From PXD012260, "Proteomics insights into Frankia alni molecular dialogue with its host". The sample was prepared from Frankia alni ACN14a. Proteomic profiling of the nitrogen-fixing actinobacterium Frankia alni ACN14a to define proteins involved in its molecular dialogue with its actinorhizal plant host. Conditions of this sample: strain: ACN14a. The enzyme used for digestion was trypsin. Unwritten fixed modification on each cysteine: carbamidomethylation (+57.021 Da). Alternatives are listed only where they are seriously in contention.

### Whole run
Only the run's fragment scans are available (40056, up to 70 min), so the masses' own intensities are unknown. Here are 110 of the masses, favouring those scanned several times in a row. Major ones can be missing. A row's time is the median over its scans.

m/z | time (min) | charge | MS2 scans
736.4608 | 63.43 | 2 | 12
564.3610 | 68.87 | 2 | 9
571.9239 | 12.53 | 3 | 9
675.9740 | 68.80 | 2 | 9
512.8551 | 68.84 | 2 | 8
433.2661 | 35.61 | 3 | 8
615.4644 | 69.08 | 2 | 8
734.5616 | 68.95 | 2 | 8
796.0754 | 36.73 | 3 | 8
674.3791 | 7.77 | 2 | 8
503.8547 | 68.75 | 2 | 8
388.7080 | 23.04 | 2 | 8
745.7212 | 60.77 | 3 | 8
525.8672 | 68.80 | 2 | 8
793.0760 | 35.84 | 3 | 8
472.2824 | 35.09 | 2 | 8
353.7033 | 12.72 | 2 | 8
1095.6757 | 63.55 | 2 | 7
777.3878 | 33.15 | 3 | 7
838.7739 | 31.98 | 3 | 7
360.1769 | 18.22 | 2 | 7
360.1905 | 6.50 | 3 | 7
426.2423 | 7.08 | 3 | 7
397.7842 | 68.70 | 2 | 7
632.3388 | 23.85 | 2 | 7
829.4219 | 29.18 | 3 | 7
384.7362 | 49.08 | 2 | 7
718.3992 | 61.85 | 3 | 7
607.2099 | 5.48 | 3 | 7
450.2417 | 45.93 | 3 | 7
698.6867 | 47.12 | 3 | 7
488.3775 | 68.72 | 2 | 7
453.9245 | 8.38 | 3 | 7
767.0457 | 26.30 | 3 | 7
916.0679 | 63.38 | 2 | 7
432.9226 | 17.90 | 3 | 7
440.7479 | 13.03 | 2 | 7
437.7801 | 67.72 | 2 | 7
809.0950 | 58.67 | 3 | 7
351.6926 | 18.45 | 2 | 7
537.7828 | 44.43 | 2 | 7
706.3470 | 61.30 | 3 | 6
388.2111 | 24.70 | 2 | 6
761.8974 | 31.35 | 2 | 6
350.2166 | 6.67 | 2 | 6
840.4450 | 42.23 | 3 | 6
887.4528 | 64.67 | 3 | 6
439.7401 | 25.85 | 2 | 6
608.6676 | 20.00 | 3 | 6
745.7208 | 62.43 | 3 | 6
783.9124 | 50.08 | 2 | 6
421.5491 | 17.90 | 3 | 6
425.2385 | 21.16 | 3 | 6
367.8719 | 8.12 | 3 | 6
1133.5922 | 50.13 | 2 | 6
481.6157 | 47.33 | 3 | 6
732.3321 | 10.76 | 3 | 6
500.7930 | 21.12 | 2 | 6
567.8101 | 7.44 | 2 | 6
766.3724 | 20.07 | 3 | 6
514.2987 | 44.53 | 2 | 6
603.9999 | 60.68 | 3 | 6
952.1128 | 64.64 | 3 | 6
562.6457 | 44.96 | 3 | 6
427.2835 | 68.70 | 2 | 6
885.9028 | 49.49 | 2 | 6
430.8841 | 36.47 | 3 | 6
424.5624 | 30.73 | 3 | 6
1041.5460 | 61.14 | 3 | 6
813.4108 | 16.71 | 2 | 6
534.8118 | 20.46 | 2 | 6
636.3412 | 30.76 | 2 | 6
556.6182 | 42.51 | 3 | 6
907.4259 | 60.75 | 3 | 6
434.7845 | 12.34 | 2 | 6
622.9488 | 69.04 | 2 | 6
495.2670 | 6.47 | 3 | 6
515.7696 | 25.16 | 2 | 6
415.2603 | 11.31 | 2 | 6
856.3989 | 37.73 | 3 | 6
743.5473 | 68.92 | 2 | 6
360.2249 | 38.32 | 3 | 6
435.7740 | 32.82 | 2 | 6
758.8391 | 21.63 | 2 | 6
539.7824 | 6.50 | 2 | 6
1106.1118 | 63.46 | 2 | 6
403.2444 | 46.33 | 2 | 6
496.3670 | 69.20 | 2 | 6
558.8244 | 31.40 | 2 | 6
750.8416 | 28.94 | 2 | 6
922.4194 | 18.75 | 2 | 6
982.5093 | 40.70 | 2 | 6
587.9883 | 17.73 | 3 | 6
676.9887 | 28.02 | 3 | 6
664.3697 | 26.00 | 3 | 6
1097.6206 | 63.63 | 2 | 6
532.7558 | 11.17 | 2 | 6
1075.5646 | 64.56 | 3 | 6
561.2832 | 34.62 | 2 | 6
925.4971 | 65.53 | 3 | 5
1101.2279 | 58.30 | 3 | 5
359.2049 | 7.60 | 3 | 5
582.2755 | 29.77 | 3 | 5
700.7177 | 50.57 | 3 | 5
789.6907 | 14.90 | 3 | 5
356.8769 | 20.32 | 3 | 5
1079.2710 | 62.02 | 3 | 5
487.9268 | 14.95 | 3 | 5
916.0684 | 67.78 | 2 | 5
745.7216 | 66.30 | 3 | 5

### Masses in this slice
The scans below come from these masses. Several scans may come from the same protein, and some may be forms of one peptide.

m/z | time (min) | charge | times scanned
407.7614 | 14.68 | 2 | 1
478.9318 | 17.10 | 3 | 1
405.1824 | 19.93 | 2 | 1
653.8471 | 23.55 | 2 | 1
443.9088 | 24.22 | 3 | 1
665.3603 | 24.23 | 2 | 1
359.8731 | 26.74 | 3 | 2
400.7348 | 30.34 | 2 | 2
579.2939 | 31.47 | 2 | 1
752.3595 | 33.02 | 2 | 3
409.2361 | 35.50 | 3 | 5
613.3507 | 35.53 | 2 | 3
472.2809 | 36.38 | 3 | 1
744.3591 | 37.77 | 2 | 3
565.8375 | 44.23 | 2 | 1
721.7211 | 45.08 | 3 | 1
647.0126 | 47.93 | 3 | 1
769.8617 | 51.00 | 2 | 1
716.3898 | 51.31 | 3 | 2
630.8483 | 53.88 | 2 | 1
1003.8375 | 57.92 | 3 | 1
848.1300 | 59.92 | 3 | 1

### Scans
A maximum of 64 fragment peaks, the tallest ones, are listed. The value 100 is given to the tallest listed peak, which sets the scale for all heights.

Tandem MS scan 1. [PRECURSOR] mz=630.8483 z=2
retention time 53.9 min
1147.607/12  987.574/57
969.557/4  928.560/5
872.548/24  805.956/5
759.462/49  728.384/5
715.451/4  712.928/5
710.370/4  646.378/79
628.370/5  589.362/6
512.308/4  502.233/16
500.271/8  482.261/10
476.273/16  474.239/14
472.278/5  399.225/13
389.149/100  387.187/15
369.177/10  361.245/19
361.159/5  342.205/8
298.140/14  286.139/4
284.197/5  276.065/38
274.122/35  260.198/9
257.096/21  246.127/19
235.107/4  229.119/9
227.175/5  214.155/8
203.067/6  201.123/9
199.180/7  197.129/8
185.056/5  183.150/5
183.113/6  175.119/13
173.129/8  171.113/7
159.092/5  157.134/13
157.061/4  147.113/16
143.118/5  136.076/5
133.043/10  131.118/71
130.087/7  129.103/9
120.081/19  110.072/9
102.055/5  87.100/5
Peaks accounted for: 147.113 y1, 260.198 y2, 361.245 y3, 476.273 y4, 589.362 y5, 646.378 y6, 759.462 y7, 872.548 y8, 987.574 y9, 1147.607 y10, 274.122 b2, 389.149 b3, 502.233 b4, 129.103 y1-H2O, 130.087 y1-NH3, 628.370 y6-H2O, 969.557 y9-H2O, 246.127 a2, 474.239 a4, 143.118 IG-CO internal, 171.113 IG internal, 199.180 LI-CO internal, 201.123 DL-CO internal, 227.175 LI internal, 229.119 DL internal, 276.065 CD internal, 284.197 LIG internal, 286.139 GLD internal, 342.205 DLI internal, 387.187 GLDT internal, 399.225 DLIG internal, 133.043 immonium C(cam)
Best candidate: LCDLIGLDTIK
Estimated confidence: 0.99
Protein: 3-hydroxybutyryl-CoA dehydrogenase (Beta-hydroxybutyryl-CoA dehydrogenase) (BHBD) (FRAAL1983, Q0RPA0)

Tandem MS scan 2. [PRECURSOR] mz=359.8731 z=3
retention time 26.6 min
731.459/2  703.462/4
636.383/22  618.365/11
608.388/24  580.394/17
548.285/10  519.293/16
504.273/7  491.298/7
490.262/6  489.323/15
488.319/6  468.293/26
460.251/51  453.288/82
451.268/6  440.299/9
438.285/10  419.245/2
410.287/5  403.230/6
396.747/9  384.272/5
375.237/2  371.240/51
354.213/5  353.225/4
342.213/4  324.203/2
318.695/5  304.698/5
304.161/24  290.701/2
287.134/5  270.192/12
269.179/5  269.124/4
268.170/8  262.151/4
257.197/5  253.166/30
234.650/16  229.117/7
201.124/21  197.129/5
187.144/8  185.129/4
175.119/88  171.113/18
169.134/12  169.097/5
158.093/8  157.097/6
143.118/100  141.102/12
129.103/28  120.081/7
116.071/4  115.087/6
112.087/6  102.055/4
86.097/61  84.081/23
Peaks accounted for: 175.119 y1, 304.161 y2, 403.230 y3, 460.251 y4, 519.293 b5, 618.365 b6, 158.093 y1-NH3, 287.134 y2-NH3, 491.298 a5, 84.081 immonium K-NH3, 102.055 immonium E, 112.087 immonium R-NH3, 120.081 immonium F
Best candidate: KVSFGVGVER
Estimated confidence: 0.99
Protein: Large ribosomal subunit protein bL19 (rplS, Q0RDP5)
Probable second peptide in the scan: GLLRPAPPVR (3+, m/z 359.23): 171.113 b2, 371.240 y3, 440.299 b4, 468.293 y4, 608.388 b6, 636.383 y6

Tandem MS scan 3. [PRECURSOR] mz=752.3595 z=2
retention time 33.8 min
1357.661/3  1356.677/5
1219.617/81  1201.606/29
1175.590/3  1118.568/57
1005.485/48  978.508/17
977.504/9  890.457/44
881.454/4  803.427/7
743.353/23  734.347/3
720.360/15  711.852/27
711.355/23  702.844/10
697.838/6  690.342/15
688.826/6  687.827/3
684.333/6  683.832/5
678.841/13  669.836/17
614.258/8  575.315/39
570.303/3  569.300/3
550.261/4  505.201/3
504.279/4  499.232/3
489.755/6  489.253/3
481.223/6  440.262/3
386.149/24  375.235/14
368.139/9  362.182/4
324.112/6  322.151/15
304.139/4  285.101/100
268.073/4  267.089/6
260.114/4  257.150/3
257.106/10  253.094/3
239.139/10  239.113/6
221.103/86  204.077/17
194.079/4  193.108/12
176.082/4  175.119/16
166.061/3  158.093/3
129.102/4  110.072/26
Peaks accounted for: 175.119 y1, 375.235 y3, 504.279 y4, 575.315 y5, 690.342 y6, 803.427 y7, 890.457 y8, 1005.485 y9, 1118.568 y10, 1219.617 y11, 1356.677 y12, 678.841 y12++, 285.101 b2, 386.149 b3, 499.232 b4, 614.258 b5, 158.093 y1-NH3, 1201.606 y11-H2O, 669.836 y12-H2O++, 221.103 b2-CH4SO, 267.089 b2-H2O, 322.151 b3-CH4SO, 368.139 b3-H2O, 481.223 b4-H2O, 550.261 b5-CH4SO, 257.106 a2, 720.360 precursor-CH4SO++, 743.353 precursor-H2O++, 239.113 HT internal, 110.072 immonium H
Best candidate: M(+15.99)HTLDSLDAESLR
Estimated confidence: 0.99
Protein: Large ribosomal subunit protein bL19 (rplS, Q0RDP5)

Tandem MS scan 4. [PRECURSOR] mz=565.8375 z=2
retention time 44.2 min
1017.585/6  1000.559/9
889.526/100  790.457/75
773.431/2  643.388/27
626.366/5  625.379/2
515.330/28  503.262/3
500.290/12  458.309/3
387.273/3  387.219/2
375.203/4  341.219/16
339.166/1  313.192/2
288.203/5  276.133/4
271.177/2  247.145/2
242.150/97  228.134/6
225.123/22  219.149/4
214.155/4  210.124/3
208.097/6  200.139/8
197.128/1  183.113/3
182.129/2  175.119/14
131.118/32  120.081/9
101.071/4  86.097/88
Peaks accounted for: 175.119 y1, 288.203 y2, 387.273 y3, 458.309 y4, 515.330 y5, 643.388 y6, 790.457 y7, 889.526 y8, 1017.585 y9, 242.150 b2, 341.219 b3, 271.177 y2-NH3, 626.366 y6-NH3, 773.431 y7-NH3, 387.219 y7-NH3++, 1000.559 y9-NH3, 225.123 b2-NH3, 214.155 a2, 200.139 QV-CO internal, 219.149 VF-CO internal, 228.134 QV internal, 247.145 VF internal, 276.133 FQ internal, 375.203 QVF internal, 503.262 QVFQ internal, 86.097 immonium L/I, 101.071 immonium Q, 120.081 immonium F
Best candidate: IQVFQGAVIR
Estimated confidence: 0.99
Protein: Large ribosomal subunit protein bL19 (rplS, Q0RDP5)

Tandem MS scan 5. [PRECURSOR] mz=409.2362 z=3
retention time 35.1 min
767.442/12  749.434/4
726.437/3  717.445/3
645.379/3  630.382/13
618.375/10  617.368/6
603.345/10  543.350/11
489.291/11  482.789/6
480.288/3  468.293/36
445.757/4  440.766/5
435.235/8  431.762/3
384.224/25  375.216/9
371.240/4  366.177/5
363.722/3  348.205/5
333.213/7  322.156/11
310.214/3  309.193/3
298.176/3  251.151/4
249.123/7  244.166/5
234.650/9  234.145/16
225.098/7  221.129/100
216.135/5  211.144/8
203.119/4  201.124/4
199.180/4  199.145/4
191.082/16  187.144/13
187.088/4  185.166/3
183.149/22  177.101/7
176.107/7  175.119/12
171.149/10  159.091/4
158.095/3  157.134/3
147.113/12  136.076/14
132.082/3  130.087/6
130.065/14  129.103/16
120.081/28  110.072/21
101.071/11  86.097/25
Peaks accounted for: 147.113 y1, 234.145 y2, 333.213 y3, 543.350 y5, 630.382 y6, 767.442 y7, 384.224 y7++, 440.766 y8++, 489.291 y9++, 249.123 b2, 129.103 y1-H2O, 130.087 y1-NH3, 216.135 y2-H2O, 749.434 y7-H2O, 375.216 y7-H2O++, 431.762 y8-H2O++, 480.288 y9-H2O++, 221.129 a2, 183.149 PL-CO internal, 211.144 PL internal, 225.098 HS internal, 251.151 LH internal, 298.176 SPI internal, 310.214 PIV internal, 348.205 PLH internal, 435.235 PLHS internal, 86.097 immonium L/I, 110.072 immonium H, 120.081 immonium F
Best candidate: TFPLHSPIVSK
Estimated confidence: 0.99
Protein: Large ribosomal subunit protein bL19 (rplS, Q0RDP5)

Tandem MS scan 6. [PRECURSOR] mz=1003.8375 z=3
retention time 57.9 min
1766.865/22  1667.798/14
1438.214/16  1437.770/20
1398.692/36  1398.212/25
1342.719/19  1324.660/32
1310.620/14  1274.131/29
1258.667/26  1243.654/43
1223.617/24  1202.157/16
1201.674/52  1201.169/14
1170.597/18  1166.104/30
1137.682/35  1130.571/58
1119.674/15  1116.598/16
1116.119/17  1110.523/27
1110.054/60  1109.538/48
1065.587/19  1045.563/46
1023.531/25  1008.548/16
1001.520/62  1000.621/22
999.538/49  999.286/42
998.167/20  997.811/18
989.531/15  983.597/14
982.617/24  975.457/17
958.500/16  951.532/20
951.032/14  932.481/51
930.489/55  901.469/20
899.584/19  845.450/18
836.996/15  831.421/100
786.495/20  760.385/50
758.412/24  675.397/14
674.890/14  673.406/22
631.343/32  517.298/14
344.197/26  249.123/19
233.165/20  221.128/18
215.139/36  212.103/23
Peaks accounted for: 517.298 y4, 631.343 y5, 760.385 y6, 831.421 y7, 930.489 y8, 1001.520 y9, 1130.571 y10, 1243.654 y11, 1342.719 y12, 1023.531 y18++, 1166.104 y21++, 1223.617 y22++, 1274.131 y23++, 1324.660 y24++, 215.139 b2, 1667.798 b15, 1766.865 b16, 344.197 b3-H2O, 998.167 precursor-NH3+++, 221.128 TF-CO internal, 249.123 TF internal
Best candidate: LTFTTDLGDFADRDVVIEAVAENEQLK
Estimated confidence: 0.99
Protein: 3-hydroxybutyryl-CoA dehydrogenase (Beta-hydroxybutyryl-CoA dehydrogenase) (BHBD) (FRAAL1983, Q0RPA0)

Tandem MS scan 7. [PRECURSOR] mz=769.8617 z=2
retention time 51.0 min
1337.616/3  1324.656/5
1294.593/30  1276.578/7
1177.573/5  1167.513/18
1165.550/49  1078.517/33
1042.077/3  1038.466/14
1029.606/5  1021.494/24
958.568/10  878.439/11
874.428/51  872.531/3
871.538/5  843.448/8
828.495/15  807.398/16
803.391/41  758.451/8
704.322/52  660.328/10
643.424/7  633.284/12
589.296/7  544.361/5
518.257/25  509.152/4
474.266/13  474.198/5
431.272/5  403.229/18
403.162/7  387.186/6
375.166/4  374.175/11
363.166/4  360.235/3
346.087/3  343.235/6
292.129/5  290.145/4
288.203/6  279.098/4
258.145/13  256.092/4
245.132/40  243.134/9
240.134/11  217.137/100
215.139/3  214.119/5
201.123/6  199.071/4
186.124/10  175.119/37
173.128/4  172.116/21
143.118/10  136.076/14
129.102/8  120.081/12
Peaks accounted for: 175.119 y1, 290.145 y2, 403.229 y3, 518.257 y4, 633.284 y5, 704.322 y6, 803.391 y7, 874.428 y8, 1021.494 y9, 1078.517 y10, 1165.550 y11, 1294.593 y12, 245.132 b2, 374.175 b3, 1276.578 y12-H2O, 217.137 a2, 215.139 LE-CO internal, 243.134 LE internal, 292.129 SGF internal, 363.166 SGFA internal, 387.186 LESG internal, 120.081 immonium F
Best candidate: MLESGFAVADDIDR
Estimated confidence: 0.99
Protein: 3-hydroxybutyryl-CoA dehydrogenase (Beta-hydroxybutyryl-CoA dehydrogenase) (BHBD) (FRAAL1983, Q0RPA0)

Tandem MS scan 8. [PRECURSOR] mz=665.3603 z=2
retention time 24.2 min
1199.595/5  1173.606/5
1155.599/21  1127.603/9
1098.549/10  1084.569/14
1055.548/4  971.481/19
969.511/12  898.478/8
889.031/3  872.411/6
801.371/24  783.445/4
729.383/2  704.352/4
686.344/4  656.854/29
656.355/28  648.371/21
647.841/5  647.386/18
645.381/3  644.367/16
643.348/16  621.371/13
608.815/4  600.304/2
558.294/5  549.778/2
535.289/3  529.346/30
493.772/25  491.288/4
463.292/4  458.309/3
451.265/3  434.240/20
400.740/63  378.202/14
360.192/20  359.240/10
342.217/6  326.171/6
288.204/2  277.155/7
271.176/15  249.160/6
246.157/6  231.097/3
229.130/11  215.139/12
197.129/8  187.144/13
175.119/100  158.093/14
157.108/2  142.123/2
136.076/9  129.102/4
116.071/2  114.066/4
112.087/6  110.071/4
Peaks accounted for: 175.119 y1, 246.157 y2, 359.240 y3, 458.309 y4, 529.346 y5, 644.367 y6, 400.740 y7++, 493.772 y9++, 558.294 y10++, 608.815 y11++, 215.139 b2, 686.344 b6, 801.371 b7, 872.411 b8, 971.481 b9, 1084.569 b10, 1155.599 b11, 157.108 y1-H2O, 158.093 y1-NH3, 229.130 y2-NH3, 342.217 y3-NH3, 783.445 y7-NH3, 898.478 y8-NH3, 969.511 y9-NH3, 1098.549 y10-NH3, 549.778 y10-NH3++, 1199.595 y11-NH3, 600.304 y11-NH3++, 197.129 b2-H2O, 326.171 b3-H2O, 187.144 a2, 1127.603 a11, 656.355 precursor-H2O++, 231.097 TE internal, 112.087 immonium R-NH3, 656.854 precursor-H2O++ M+1
Best candidate: LTEADRDAVLAR
Estimated confidence: 0.99
Protein: 3-hydroxybutyryl-CoA dehydrogenase (Beta-hydroxybutyryl-CoA dehydrogenase) (BHBD) (FRAAL1983, Q0RPA0)

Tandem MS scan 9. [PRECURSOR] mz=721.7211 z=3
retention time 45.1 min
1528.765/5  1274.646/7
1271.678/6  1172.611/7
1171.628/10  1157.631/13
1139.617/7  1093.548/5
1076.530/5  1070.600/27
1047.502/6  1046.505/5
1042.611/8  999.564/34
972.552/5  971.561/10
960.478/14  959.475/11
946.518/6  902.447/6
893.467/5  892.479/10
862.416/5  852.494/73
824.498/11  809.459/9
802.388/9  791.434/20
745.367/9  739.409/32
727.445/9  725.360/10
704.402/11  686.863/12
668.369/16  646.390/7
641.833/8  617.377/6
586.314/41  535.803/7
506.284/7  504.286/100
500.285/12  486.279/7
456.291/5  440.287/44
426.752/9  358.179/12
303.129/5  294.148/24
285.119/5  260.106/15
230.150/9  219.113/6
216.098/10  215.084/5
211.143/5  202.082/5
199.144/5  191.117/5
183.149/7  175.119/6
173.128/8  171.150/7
Peaks accounted for: 294.148 y2, 504.286 y4, 704.402 y6, 791.434 y7, 892.479 y8, 1093.548 y10, 199.144 b2, 456.291 b4, 668.369 b6, 739.409 b7, 852.494 b8, 426.752 b8++, 999.564 b9, 500.285 b9++, 1070.600 b10, 535.803 b10++, 1157.631 b11, 1271.678 b12, 686.863 b13++, 230.150 y2-CH4SO, 440.287 y4-CH4SO, 1076.530 y10-NH3, 1139.617 b11-H2O, 1528.765 b15-H2O, 171.150 a2, 824.498 a8, 971.561 a9, 1042.611 a10, 183.149 IP-CO internal, 191.117 FA-CO internal, 202.082 SN internal, 211.143 IP internal, 216.098 NT internal, 219.113 FA internal, 285.119 SNT-H2O internal, 303.129 SNT internal, 358.179 PIM(+15.99) internal
Best candidate: VVTRPDAIFASNTSSIPIM(+15.99)K
Estimated confidence: 0.99
Protein: 3-hydroxybutyryl-CoA dehydrogenase (Beta-hydroxybutyryl-CoA dehydrogenase) (BHBD) (FRAAL1983, Q0RPA0)
Probable second peptide in the scan: AGMVSLNGGTGGLSPHGPFGGYK (3+, m/z 721.02): 260.106 b3, 725.360 y7, 862.416 y8, 959.475 y9, 1046.505 y10

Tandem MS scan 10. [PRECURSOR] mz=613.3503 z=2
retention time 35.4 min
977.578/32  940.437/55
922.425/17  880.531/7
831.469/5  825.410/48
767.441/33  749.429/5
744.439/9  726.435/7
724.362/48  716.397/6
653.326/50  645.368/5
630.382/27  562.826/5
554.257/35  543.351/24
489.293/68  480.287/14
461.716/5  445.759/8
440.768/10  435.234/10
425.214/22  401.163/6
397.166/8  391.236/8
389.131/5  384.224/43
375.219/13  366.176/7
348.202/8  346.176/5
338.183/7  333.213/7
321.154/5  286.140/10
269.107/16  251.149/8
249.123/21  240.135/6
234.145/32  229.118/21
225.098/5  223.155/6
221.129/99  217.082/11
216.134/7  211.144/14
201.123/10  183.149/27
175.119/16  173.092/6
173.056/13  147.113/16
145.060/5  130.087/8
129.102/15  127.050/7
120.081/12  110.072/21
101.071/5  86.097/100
The same neutral mass as scan 5, in a different charge state and at about the same time. Shared peaks include that scan's y2, y3, y5, y6, y7, y7++, y8++ and y9++.
Peaks accounted for: 147.113 y1, 234.145 y2, 333.213 y3, 543.351 y5, 630.382 y6, 767.441 y7, 384.224 y7++, 880.531 y8, 440.768 y8++, 977.578 y9, 489.293 y9++, 562.826 y10++, 249.123 b2, 346.176 b3, 129.102 y1-H2O, 130.087 y1-NH3, 216.134 y2-H2O, 749.429 y7-H2O, 375.219 y7-H2O++, 480.287 y9-H2O++, 221.129 a2, 183.149 PL-CO internal, 211.144 PL internal, 223.155 LH-CO internal, 225.098 HS internal, 251.149 LH internal, 348.202 PLH internal, 435.234 PLHS internal, 645.368 PLHSPI internal, 86.097 immonium L/I, 110.072 immonium H, 120.081 immonium F
Best candidate: TFPLHSPIVSK
Estimated confidence: 0.99
Protein: Large ribosomal subunit protein bL19 (rplS, Q0RDP5)
Probable second peptide in the scan: GDIDTAVESYR (2+, m/z 613.29): 173.056 b2, 175.119 y1, 286.140 b3, 338.183 y2, 425.214 y3, 554.257 y4, 653.326 y5, 724.362 y6, 825.410 y7, 940.437 y8

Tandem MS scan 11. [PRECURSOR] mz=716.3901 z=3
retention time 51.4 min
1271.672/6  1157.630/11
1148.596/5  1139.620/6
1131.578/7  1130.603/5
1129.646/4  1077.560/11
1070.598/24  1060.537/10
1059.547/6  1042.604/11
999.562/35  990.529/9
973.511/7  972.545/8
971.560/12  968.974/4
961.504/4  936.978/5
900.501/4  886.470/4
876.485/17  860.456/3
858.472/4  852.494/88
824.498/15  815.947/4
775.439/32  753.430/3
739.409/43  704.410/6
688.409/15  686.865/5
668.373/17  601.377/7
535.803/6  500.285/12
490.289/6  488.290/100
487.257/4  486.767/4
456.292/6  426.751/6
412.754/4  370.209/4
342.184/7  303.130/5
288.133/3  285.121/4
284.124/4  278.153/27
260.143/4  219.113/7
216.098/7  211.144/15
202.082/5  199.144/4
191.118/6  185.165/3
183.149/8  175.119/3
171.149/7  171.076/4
Relative to scan 9, the neutral mass is about 15.99 Da lighter. The peaks in common include that scan's b8++, b9, b9++, b10, b10++, b11, b12 and b13++. Shifted by that mass: that scan's y2 to 278.153, y4 to 488.290, y6 to 688.409, y7 to 775.439, y8 to 876.485.
Peaks accounted for: 278.153 y2, 488.290 y4, 601.377 y5, 688.409 y6, 775.439 y7, 876.485 y8, 990.529 y9, 1077.560 y10, 1148.596 y11, 199.144 b2, 456.292 b4, 668.373 b6, 739.409 b7, 370.209 b7++, 852.494 b8, 426.751 b8++, 999.562 b9, 500.285 b9++, 1070.598 b10, 535.803 b10++, 1157.630 b11, 1271.672 b12, 686.865 b13++, 260.143 y2-H2O, 858.472 y8-H2O, 973.511 y9-NH3, 486.767 y9-H2O++, 487.257 y9-NH3++, 1059.547 y10-H2O, 1060.537 y10-NH3, 1131.578 y11-NH3, 1139.620 b11-H2O, 171.149 a2, 824.498 a8, 1042.604 a10, 183.149 IP-CO internal, 191.118 FA-CO internal, 202.082 SN internal, 211.144 IP internal, 216.098 NT internal, 219.113 FA internal, 284.124 PDA internal, 285.121 SNT-H2O internal, 303.130 SNT internal, 342.184 PIM internal
Best candidate: VVTRPDAIFASNTSSIPIMK
Estimated confidence: 0.99
Protein: 3-hydroxybutyryl-CoA dehydrogenase (Beta-hydroxybutyryl-CoA dehydrogenase) (BHBD) (FRAAL1983, Q0RPA0)

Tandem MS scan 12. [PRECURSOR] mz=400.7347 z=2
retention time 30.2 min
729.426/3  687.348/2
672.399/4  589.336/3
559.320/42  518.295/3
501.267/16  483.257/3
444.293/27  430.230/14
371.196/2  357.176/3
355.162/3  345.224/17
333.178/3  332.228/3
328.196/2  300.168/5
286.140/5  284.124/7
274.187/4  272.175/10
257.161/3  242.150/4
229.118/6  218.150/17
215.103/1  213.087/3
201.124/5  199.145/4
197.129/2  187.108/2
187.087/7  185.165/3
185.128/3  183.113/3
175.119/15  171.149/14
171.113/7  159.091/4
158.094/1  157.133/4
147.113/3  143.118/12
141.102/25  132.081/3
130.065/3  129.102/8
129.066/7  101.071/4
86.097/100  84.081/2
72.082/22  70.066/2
Peaks accounted for: 175.119 y1, 274.187 y2, 345.224 y3, 444.293 y4, 559.320 y5, 672.399 y6, 729.426 y7, 129.066 b2, 242.150 b3, 357.176 b4, 158.094 y1-NH3, 257.161 y2-NH3, 328.196 y3-NH3, 101.071 a2, 143.118 GL-CO internal, 171.113 GL internal, 187.108 DV-CO internal, 201.124 LD-CO internal, 215.103 DV internal, 229.118 LD internal, 286.140 GLD internal, 72.082 immonium V, 86.097 immonium L/I
Best candidate: AGLDVAVR
Estimated confidence: 0.99
Protein: 3-hydroxybutyryl-CoA dehydrogenase (Beta-hydroxybutyryl-CoA dehydrogenase) (BHBD) (FRAAL1983, Q0RPA0)

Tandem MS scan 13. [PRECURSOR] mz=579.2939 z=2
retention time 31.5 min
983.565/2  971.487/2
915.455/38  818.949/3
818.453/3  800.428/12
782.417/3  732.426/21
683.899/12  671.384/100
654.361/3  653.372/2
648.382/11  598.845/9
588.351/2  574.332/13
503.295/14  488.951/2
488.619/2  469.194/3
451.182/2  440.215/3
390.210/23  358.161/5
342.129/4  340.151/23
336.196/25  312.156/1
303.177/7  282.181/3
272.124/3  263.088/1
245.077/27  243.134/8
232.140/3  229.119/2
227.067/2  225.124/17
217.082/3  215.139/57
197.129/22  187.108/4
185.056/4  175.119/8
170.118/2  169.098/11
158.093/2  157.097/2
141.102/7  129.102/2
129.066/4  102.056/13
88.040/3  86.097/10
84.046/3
Peaks accounted for: 175.119 y1, 232.140 y2, 303.177 y3, 390.210 y4, 503.295 y5, 574.332 y6, 671.384 y7, 336.196 y7++, 800.428 y8, 915.455 y9, 243.134 b2, 358.161 b3, 158.093 y1-NH3, 653.372 y7-H2O, 654.361 y7-NH3, 782.417 y8-H2O, 225.124 b2-H2O, 340.151 b3-H2O, 469.194 b4-H2O, 102.056 a1, 215.139 a2, 129.066 AG internal, 141.102 PA-CO internal, 169.098 PA internal, 217.082 DE-CO internal, 227.067 DE-H2O internal, 229.119 ID internal, 245.077 DE internal, 282.181 PAL internal, 342.129 DEP internal, 84.046 immonium E-H2O, 86.097 immonium L/I, 88.040 immonium D
Best candidate: EIDEPALSAGR
Estimated confidence: 0.99
Protein: 3-hydroxybutyryl-CoA dehydrogenase (Beta-hydroxybutyryl-CoA dehydrogenase) (BHBD) (FRAAL1983, Q0RPA0)
Probable second peptide in the scan: VGDPAVGRPAQVAQTLR (3+, m/z 578.99): 157.097 b2, 272.124 b3, 440.215 b5, 588.351 y5, 983.565 y9

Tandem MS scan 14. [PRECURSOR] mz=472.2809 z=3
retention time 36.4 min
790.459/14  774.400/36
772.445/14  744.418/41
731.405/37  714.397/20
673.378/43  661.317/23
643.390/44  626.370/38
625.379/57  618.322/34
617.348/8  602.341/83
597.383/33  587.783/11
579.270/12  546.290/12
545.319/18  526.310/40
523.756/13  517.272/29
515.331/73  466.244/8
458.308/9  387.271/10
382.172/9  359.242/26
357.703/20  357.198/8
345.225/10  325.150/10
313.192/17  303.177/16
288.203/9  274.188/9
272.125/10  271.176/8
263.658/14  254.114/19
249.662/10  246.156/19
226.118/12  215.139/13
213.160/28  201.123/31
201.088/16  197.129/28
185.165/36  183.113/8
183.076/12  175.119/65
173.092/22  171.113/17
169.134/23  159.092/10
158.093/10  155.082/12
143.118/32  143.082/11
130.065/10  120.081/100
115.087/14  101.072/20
Compared with scan 4, the neutral mass is about 284.16 Da heavier. Shared peaks include scan 4's y1, y2, y3, y4, y5, y6 and y7. Moved by the same mass: scan 4's b2 to 526.310 (b4 here), b3 to 625.379 (b5 here).
Peaks accounted for: 175.119 y1, 288.203 y2, 387.271 y3, 458.308 y4, 515.331 y5, 643.390 y6, 790.459 y7, 526.310 b4, 263.658 b4++, 625.379 b5, 313.192 b5++, 772.445 b6, 158.093 y1-NH3, 271.176 y2-NH3, 101.072 a1, 597.383 a5, 120.081 immonium F
Best candidate: QRIQVFQGAVIR
Estimated confidence: 0.99
Protein: Large ribosomal subunit protein bL19 (rplS, Q0RDP5)
Probable second peptide in the scan: EAAAGWLAR (2+, m/z 472.75): 201.088 b2, 246.156 y2, 272.125 b3, 359.242 y3, 545.319 y4, 602.341 y5, 673.378 y6, 744.418 y7

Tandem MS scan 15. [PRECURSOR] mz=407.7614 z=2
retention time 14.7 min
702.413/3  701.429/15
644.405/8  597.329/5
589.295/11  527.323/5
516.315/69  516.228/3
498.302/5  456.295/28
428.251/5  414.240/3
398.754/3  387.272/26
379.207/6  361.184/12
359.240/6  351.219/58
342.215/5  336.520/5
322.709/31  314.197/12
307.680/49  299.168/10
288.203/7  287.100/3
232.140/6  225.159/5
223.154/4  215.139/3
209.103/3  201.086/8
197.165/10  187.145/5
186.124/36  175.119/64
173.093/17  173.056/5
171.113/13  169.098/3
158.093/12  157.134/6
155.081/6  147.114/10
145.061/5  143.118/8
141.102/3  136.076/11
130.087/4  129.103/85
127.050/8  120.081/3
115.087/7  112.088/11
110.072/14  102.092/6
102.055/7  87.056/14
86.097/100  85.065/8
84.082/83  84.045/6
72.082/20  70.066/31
Peaks accounted for: 175.119 y1, 288.203 y2, 387.272 y3, 516.315 y4, 644.405 y5, 322.709 y5++, 701.429 y6, 351.219 y6++, 171.113 b2, 428.251 b4, 527.323 b5, 158.093 y1-NH3, 498.302 y4-H2O, 314.197 y5-NH3++, 342.215 y6-H2O++, 143.118 a2, 398.754 precursor-H2O++, 186.124 GK internal, 72.082 immonium V, 84.045 immonium E-H2O, 84.082 immonium K-NH3, 86.097 immonium L/I, 102.055 immonium E, 112.088 immonium R-NH3
Best candidate: LGKEVIR
Estimated confidence: 0.99
Protein: 3-hydroxybutyryl-CoA dehydrogenase (Beta-hydroxybutyryl-CoA dehydrogenase) (BHBD) (FRAAL1983, Q0RPA0)

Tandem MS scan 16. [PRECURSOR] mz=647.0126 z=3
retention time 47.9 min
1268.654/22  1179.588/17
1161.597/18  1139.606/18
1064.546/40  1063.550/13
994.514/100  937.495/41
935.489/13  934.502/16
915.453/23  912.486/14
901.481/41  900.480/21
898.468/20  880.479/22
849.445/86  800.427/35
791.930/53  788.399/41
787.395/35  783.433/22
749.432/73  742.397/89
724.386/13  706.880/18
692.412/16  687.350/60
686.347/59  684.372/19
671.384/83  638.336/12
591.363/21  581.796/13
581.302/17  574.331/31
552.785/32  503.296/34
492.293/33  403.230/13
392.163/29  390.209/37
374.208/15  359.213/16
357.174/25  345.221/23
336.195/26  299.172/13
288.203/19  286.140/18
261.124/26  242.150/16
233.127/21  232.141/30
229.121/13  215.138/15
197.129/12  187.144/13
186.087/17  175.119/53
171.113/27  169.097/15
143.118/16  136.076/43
Compared with scan 13, the neutral mass is about 781.44 Da heavier. Shared peaks include that scan's y2, y4, y5, y6, y7, y7++, y8 and y9. Shifted by that mass: that scan's b3 to 1139.606 (b11 here).
Peaks accounted for: 175.119 y1, 232.141 y2, 390.209 y4, 503.296 y5, 574.331 y6, 671.384 y7, 336.195 y7++, 800.427 y8, 915.453 y9, 706.880 y13++, 742.397 y14++, 791.930 y15++, 849.445 y16++, 934.502 y18++, 242.150 b3, 357.174 b4, 1139.606 b11, 1268.654 b12, 286.140 GLD internal
Best candidate: AGLDVAVREIDEPALSAGR
Estimated confidence: 0.99
Protein: 3-hydroxybutyryl-CoA dehydrogenase (Beta-hydroxybutyryl-CoA dehydrogenase) (BHBD) (FRAAL1983, Q0RPA0)
Probable second peptide in the scan: MPYLTPADIDR (2+, m/z 646.32): 392.163 b3, 403.230 y3, 686.347 y6, 787.395 y7, 900.480 y8

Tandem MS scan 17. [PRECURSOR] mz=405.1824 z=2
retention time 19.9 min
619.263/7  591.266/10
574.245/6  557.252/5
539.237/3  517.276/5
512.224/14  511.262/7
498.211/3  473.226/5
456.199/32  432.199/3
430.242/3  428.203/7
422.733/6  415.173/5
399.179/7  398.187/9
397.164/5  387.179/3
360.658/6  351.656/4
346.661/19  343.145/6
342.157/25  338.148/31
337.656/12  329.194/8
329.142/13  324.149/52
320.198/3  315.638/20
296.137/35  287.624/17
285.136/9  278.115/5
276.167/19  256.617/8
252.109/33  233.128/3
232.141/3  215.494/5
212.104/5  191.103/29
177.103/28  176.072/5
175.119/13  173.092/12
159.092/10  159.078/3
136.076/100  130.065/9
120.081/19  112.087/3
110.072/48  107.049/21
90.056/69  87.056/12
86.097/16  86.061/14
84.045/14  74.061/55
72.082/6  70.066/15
Peaks accounted for: 90.056 y1, 191.103 y2, 342.157 b3, 456.199 b4, 619.263 b5, 360.658 b6++, 173.092 y2-H2O, 324.149 b3-H2O, 351.656 b6-H2O++, 177.103 a2, 428.203 a4, 591.266 a5, 252.109 HN internal, 278.115 NY internal, 285.136 FH internal, 399.179 FHN internal, 415.173 HNY internal, 74.061 immonium T, 87.056 immonium N, 110.072 immonium H, 120.081 immonium F, 136.076 immonium Y
Best candidate: GFHNYTA
Estimated confidence: 0.90
Protein: 3-hydroxybutyryl-CoA dehydrogenase (Beta-hydroxybutyryl-CoA dehydrogenase) (BHBD) (FRAAL1983, Q0RPA0)

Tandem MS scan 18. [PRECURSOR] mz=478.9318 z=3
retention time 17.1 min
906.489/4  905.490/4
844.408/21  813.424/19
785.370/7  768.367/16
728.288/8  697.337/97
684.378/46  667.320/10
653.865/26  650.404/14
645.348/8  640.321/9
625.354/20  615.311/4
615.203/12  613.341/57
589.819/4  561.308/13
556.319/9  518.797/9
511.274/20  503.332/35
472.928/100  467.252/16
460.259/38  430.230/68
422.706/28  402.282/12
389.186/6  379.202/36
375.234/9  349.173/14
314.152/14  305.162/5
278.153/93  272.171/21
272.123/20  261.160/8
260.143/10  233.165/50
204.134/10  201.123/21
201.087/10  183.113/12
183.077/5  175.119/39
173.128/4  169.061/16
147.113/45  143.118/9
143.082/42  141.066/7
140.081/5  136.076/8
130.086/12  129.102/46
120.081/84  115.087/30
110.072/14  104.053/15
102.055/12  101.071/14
Peaks accounted for: 147.113 y1, 402.282 y3, 503.332 y4, 650.404 y5, 518.797 y8++, 625.354 y11++, 653.865 y12++, 278.153 b6++, 129.102 y1-H2O, 130.086 y1-NH3, 645.348 y12-NH3++, 169.061 b2-NH3, 667.320 b7-NH3, 768.367 b8-NH3, 101.071 a1, 472.928 precursor-H2O+++, 102.055 immonium E, 120.081 immonium F
Best candidate: QGGGVRETFTVRK
Estimated confidence: 0.99
Protein: Large ribosomal subunit protein bL19 (rplS, Q0RDP5)

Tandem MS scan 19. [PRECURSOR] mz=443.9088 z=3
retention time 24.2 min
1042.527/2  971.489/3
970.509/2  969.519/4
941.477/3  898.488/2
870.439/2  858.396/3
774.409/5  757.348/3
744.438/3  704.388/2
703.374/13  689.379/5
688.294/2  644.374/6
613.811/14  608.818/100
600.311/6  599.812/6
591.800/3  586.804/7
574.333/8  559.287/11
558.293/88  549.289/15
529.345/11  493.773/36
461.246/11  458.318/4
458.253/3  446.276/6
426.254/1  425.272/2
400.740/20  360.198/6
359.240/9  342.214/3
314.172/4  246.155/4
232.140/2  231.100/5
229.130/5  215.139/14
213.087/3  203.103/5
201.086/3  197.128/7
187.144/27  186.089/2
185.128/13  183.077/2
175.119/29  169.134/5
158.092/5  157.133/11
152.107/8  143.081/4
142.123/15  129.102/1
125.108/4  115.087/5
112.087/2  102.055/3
The same neutral mass as scan 8, at another charge and at about the same time. Recurring here: that scan's y2, y3, y5, y6, y7++, y9++, y10++ and y11++.
Peaks accounted for: 175.119 y1, 246.155 y2, 359.240 y3, 529.345 y5, 644.374 y6, 400.740 y7++, 458.253 y8++, 493.773 y9++, 558.293 y10++, 608.818 y11++, 215.139 b2, 158.092 y1-NH3, 229.130 y2-NH3, 342.214 y3-NH3, 969.519 y9-NH3, 549.289 y10-H2O++, 599.812 y11-H2O++, 197.128 b2-H2O, 187.144 a2, 157.133 LA-CO internal, 183.077 EA-H2O internal, 185.128 LA internal, 201.086 EA internal, 203.103 TE-CO internal, 213.087 TE-H2O internal, 231.100 TE internal, 102.055 immonium E, 112.087 immonium R-NH3, 600.311 y11-H2O++ M+1
Best candidate: LTEADRDAVLAR
Estimated confidence: 0.99
Protein: 3-hydroxybutyryl-CoA dehydrogenase (Beta-hydroxybutyryl-CoA dehydrogenase) (BHBD) (FRAAL1983, Q0RPA0)

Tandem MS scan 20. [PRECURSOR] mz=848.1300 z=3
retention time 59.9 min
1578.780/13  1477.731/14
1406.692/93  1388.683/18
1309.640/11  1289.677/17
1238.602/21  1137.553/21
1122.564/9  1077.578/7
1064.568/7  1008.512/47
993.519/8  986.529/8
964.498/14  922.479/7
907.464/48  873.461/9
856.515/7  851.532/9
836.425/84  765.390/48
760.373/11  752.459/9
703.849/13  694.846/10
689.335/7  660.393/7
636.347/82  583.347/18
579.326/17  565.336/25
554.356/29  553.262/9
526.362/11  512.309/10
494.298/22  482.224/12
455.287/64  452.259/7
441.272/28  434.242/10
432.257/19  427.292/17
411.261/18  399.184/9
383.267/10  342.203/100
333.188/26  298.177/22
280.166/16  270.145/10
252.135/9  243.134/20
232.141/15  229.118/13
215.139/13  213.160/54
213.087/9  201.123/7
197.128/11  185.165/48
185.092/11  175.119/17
Peaks accounted for: 175.119 y1, 232.141 y2, 333.188 y3, 432.257 y4, 579.326 y5, 636.347 y6, 765.390 y7, 836.425 y8, 907.464 y9, 1008.512 y10, 1137.553 y11, 1238.602 y12, 1309.640 y13, 1406.692 y14, 703.849 y14++, 1477.731 y15, 1578.780 y16, 213.160 b2, 342.203 b3, 455.287 b4, 554.356 b5, 851.532 b8, 1388.683 y14-H2O, 694.846 y14-H2O++, 185.165 a2, 427.292 a4, 526.362 a5, 185.092 PS internal, 197.128 VP internal, 201.123 SL internal, 215.139 LT internal, 229.118 VE internal, 243.134 EI internal, 252.135 TAP-H2O internal, 270.145 TAP internal, 280.166 PSL-H2O internal, 298.177 PSL internal, 411.261 PSLL internal, 441.272 VEIV internal, 512.309 PSLLT internal, 583.347 PSLLTA internal
Best candidate: LVEIVPSLLTAPATETAAEGFVTGR
Estimated confidence: 0.99
Protein: 3-hydroxybutyryl-CoA dehydrogenase (Beta-hydroxybutyryl-CoA dehydrogenase) (BHBD) (FRAAL1983, Q0RPA0)

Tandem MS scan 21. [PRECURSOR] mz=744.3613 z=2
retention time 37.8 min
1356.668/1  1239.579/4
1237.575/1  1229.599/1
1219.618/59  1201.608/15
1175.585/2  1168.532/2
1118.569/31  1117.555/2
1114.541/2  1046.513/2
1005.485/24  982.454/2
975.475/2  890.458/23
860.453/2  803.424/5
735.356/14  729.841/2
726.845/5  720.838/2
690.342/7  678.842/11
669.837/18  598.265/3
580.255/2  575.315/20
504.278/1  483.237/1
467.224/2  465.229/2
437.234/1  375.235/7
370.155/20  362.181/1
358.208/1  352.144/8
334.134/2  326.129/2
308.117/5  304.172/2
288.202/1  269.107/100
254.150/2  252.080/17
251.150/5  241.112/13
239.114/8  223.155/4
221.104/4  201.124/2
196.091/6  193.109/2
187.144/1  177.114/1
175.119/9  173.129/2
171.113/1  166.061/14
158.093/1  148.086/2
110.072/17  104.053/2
Relative to scan 3, this peptide measures about 16.00 Da lighter. Shared peaks include that scan's y6, y7, y8, y9, y10, y11, y12 and y12++. Moved by the same mass: scan 3's b2 to 269.107, b3 to 370.155, b4 to 483.237, b5 to 598.265.
Peaks accounted for: 175.119 y1, 288.202 y2, 375.235 y3, 504.278 y4, 575.315 y5, 690.342 y6, 803.424 y7, 890.458 y8, 1005.485 y9, 1118.569 y10, 1219.618 y11, 1356.668 y12, 678.842 y12++, 269.107 b2, 370.155 b3, 483.237 b4, 598.265 b5, 158.093 y1-NH3, 358.208 y3-NH3, 1201.608 y11-H2O, 669.837 y12-H2O++, 352.144 b3-H2O, 465.229 b4-H2O, 580.255 b5-H2O, 241.112 a2, 735.356 precursor-H2O++, 173.129 SL-CO internal, 201.124 SL internal, 221.104 HT-H2O internal, 239.114 HT internal, 467.224 HTLD internal, 104.053 immonium M, 110.072 immonium H
Best candidate: MHTLDSLDAESLR
Estimated confidence: 0.99
Protein: Large ribosomal subunit protein bL19 (rplS, Q0RDP5)

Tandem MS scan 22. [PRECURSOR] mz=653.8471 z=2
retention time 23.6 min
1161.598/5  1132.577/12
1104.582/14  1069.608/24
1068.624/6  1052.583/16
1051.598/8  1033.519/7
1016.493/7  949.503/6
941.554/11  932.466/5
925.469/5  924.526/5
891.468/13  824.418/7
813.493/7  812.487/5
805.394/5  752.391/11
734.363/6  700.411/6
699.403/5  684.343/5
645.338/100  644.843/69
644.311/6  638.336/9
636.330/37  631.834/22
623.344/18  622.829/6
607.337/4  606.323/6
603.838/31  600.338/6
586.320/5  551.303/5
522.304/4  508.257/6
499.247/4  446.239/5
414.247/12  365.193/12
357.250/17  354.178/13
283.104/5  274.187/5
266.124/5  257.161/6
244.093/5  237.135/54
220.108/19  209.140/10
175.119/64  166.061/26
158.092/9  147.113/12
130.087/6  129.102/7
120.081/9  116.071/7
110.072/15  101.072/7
Peaks accounted for: 175.119 y1, 274.187 y2, 522.304 y4, 623.344 y5, 752.391 y6, 684.343 b7, 932.466 b9, 1033.519 b10, 1132.577 b11, 257.161 y2-NH3, 606.323 y5-NH3, 891.468 y7-NH3, 446.239 y7-NH3++, 1104.582 y10-NH3, 1161.598 y11-NH3, 283.104 b4-NH3, 1016.493 b10-NH3, 508.257 b10-H2O++, 101.072 a1, 158.092 a2, 644.843 precursor-H2O++, 645.338 precursor-NH3++, 120.081 immonium F
Best candidate: QGGGVRETFTVR
Estimated confidence: 0.99
Protein: Large ribosomal subunit protein bL19 (rplS, Q0RDP5)
Probable second peptide in the scan: VHQQLVNEPLK (2+, m/z 652.87): 147.113 y1, 237.135 b2, 357.250 y3, 365.193 b3, 600.338 y5, 699.403 y6, 812.487 y7

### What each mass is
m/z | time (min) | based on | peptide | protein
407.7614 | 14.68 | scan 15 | LGKEVIR | 3-hydroxybutyryl-CoA dehydrogenase (Beta-hydroxybutyryl-CoA dehydrogenase) (BHBD) (Q0RPA0)
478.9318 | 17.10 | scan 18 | QGGGVRETFTVRK | rplS
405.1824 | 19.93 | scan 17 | GFHNYTA | 3-hydroxybutyryl-CoA dehydrogenase (Beta-hydroxybutyryl-CoA dehydrogenase) (BHBD) (Q0RPA0)
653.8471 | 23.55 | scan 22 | QGGGVRETFTVR | rplS
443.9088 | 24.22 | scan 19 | LTEADRDAVLAR | 3-hydroxybutyryl-CoA dehydrogenase (Beta-hydroxybutyryl-CoA dehydrogenase) (BHBD) (Q0RPA0)
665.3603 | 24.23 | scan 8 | LTEADRDAVLAR | 3-hydroxybutyryl-CoA dehydrogenase (Beta-hydroxybutyryl-CoA dehydrogenase) (BHBD) (Q0RPA0)
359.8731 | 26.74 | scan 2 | KVSFGVGVER | rplS
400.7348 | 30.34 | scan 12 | AGLDVAVR | 3-hydroxybutyryl-CoA dehydrogenase (Beta-hydroxybutyryl-CoA dehydrogenase) (BHBD) (Q0RPA0)
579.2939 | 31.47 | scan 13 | EIDEPALSAGR | 3-hydroxybutyryl-CoA dehydrogenase (Beta-hydroxybutyryl-CoA dehydrogenase) (BHBD) (Q0RPA0)
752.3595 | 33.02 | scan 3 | M(+15.99)HTLDSLDAESLR | rplS
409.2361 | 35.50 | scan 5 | TFPLHSPIVSK | rplS
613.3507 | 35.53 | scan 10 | TFPLHSPIVSK | rplS
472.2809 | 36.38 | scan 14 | QRIQVFQGAVIR | rplS
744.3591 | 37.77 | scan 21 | MHTLDSLDAESLR | rplS
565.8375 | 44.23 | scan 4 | IQVFQGAVIR | rplS
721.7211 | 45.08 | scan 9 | VVTRPDAIFASNTSSIPIM(+15.99)K | 3-hydroxybutyryl-CoA dehydrogenase (Beta-hydroxybutyryl-CoA dehydrogenase) (BHBD) (Q0RPA0)
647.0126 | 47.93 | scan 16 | AGLDVAVREIDEPALSAGR | 3-hydroxybutyryl-CoA dehydrogenase (Beta-hydroxybutyryl-CoA dehydrogenase) (BHBD) (Q0RPA0)
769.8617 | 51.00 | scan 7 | MLESGFAVADDIDR | 3-hydroxybutyryl-CoA dehydrogenase (Beta-hydroxybutyryl-CoA dehydrogenase) (BHBD) (Q0RPA0)
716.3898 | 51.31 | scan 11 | VVTRPDAIFASNTSSIPIMK | 3-hydroxybutyryl-CoA dehydrogenase (Beta-hydroxybutyryl-CoA dehydrogenase) (BHBD) (Q0RPA0)
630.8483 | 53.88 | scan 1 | LCDLIGLDTIK | 3-hydroxybutyryl-CoA dehydrogenase (Beta-hydroxybutyryl-CoA dehydrogenase) (BHBD) (Q0RPA0)
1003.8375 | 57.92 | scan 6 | LTFTTDLGDFADRDVVIEAVAENEQLK | 3-hydroxybutyryl-CoA dehydrogenase (Beta-hydroxybutyryl-CoA dehydrogenase) (BHBD) (Q0RPA0)
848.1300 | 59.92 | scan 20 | LVEIVPSLLTAPATETAAEGFVTGR | 3-hydroxybutyryl-CoA dehydrogenase (Beta-hydroxybutyryl-CoA dehydrogenase) (BHBD) (Q0RPA0)

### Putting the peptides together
- Scans 1, 6, 7, 8, 9, 11, 12, 13, 15, 16, 17, 19 and 20: 11 peptides of 3-hydroxybutyryl-CoA dehydrogenase (Beta-hydroxybutyryl-CoA dehydrogenase) (BHBD) (FRAAL1983, Q0RPA0). These scans cover residues 58-76, 92-130, 140-159, 184-215, 238-251, 266-276 and 313-319 of its 319 residues.
- Scans 2, 3, 4, 5, 10, 14, 18, 21 and 22: 7 peptides of Large ribosomal subunit protein bL19 (rplS, Q0RDP5). These scans cover residues 1-13, 37-48 and 50-82 of its 118 residues.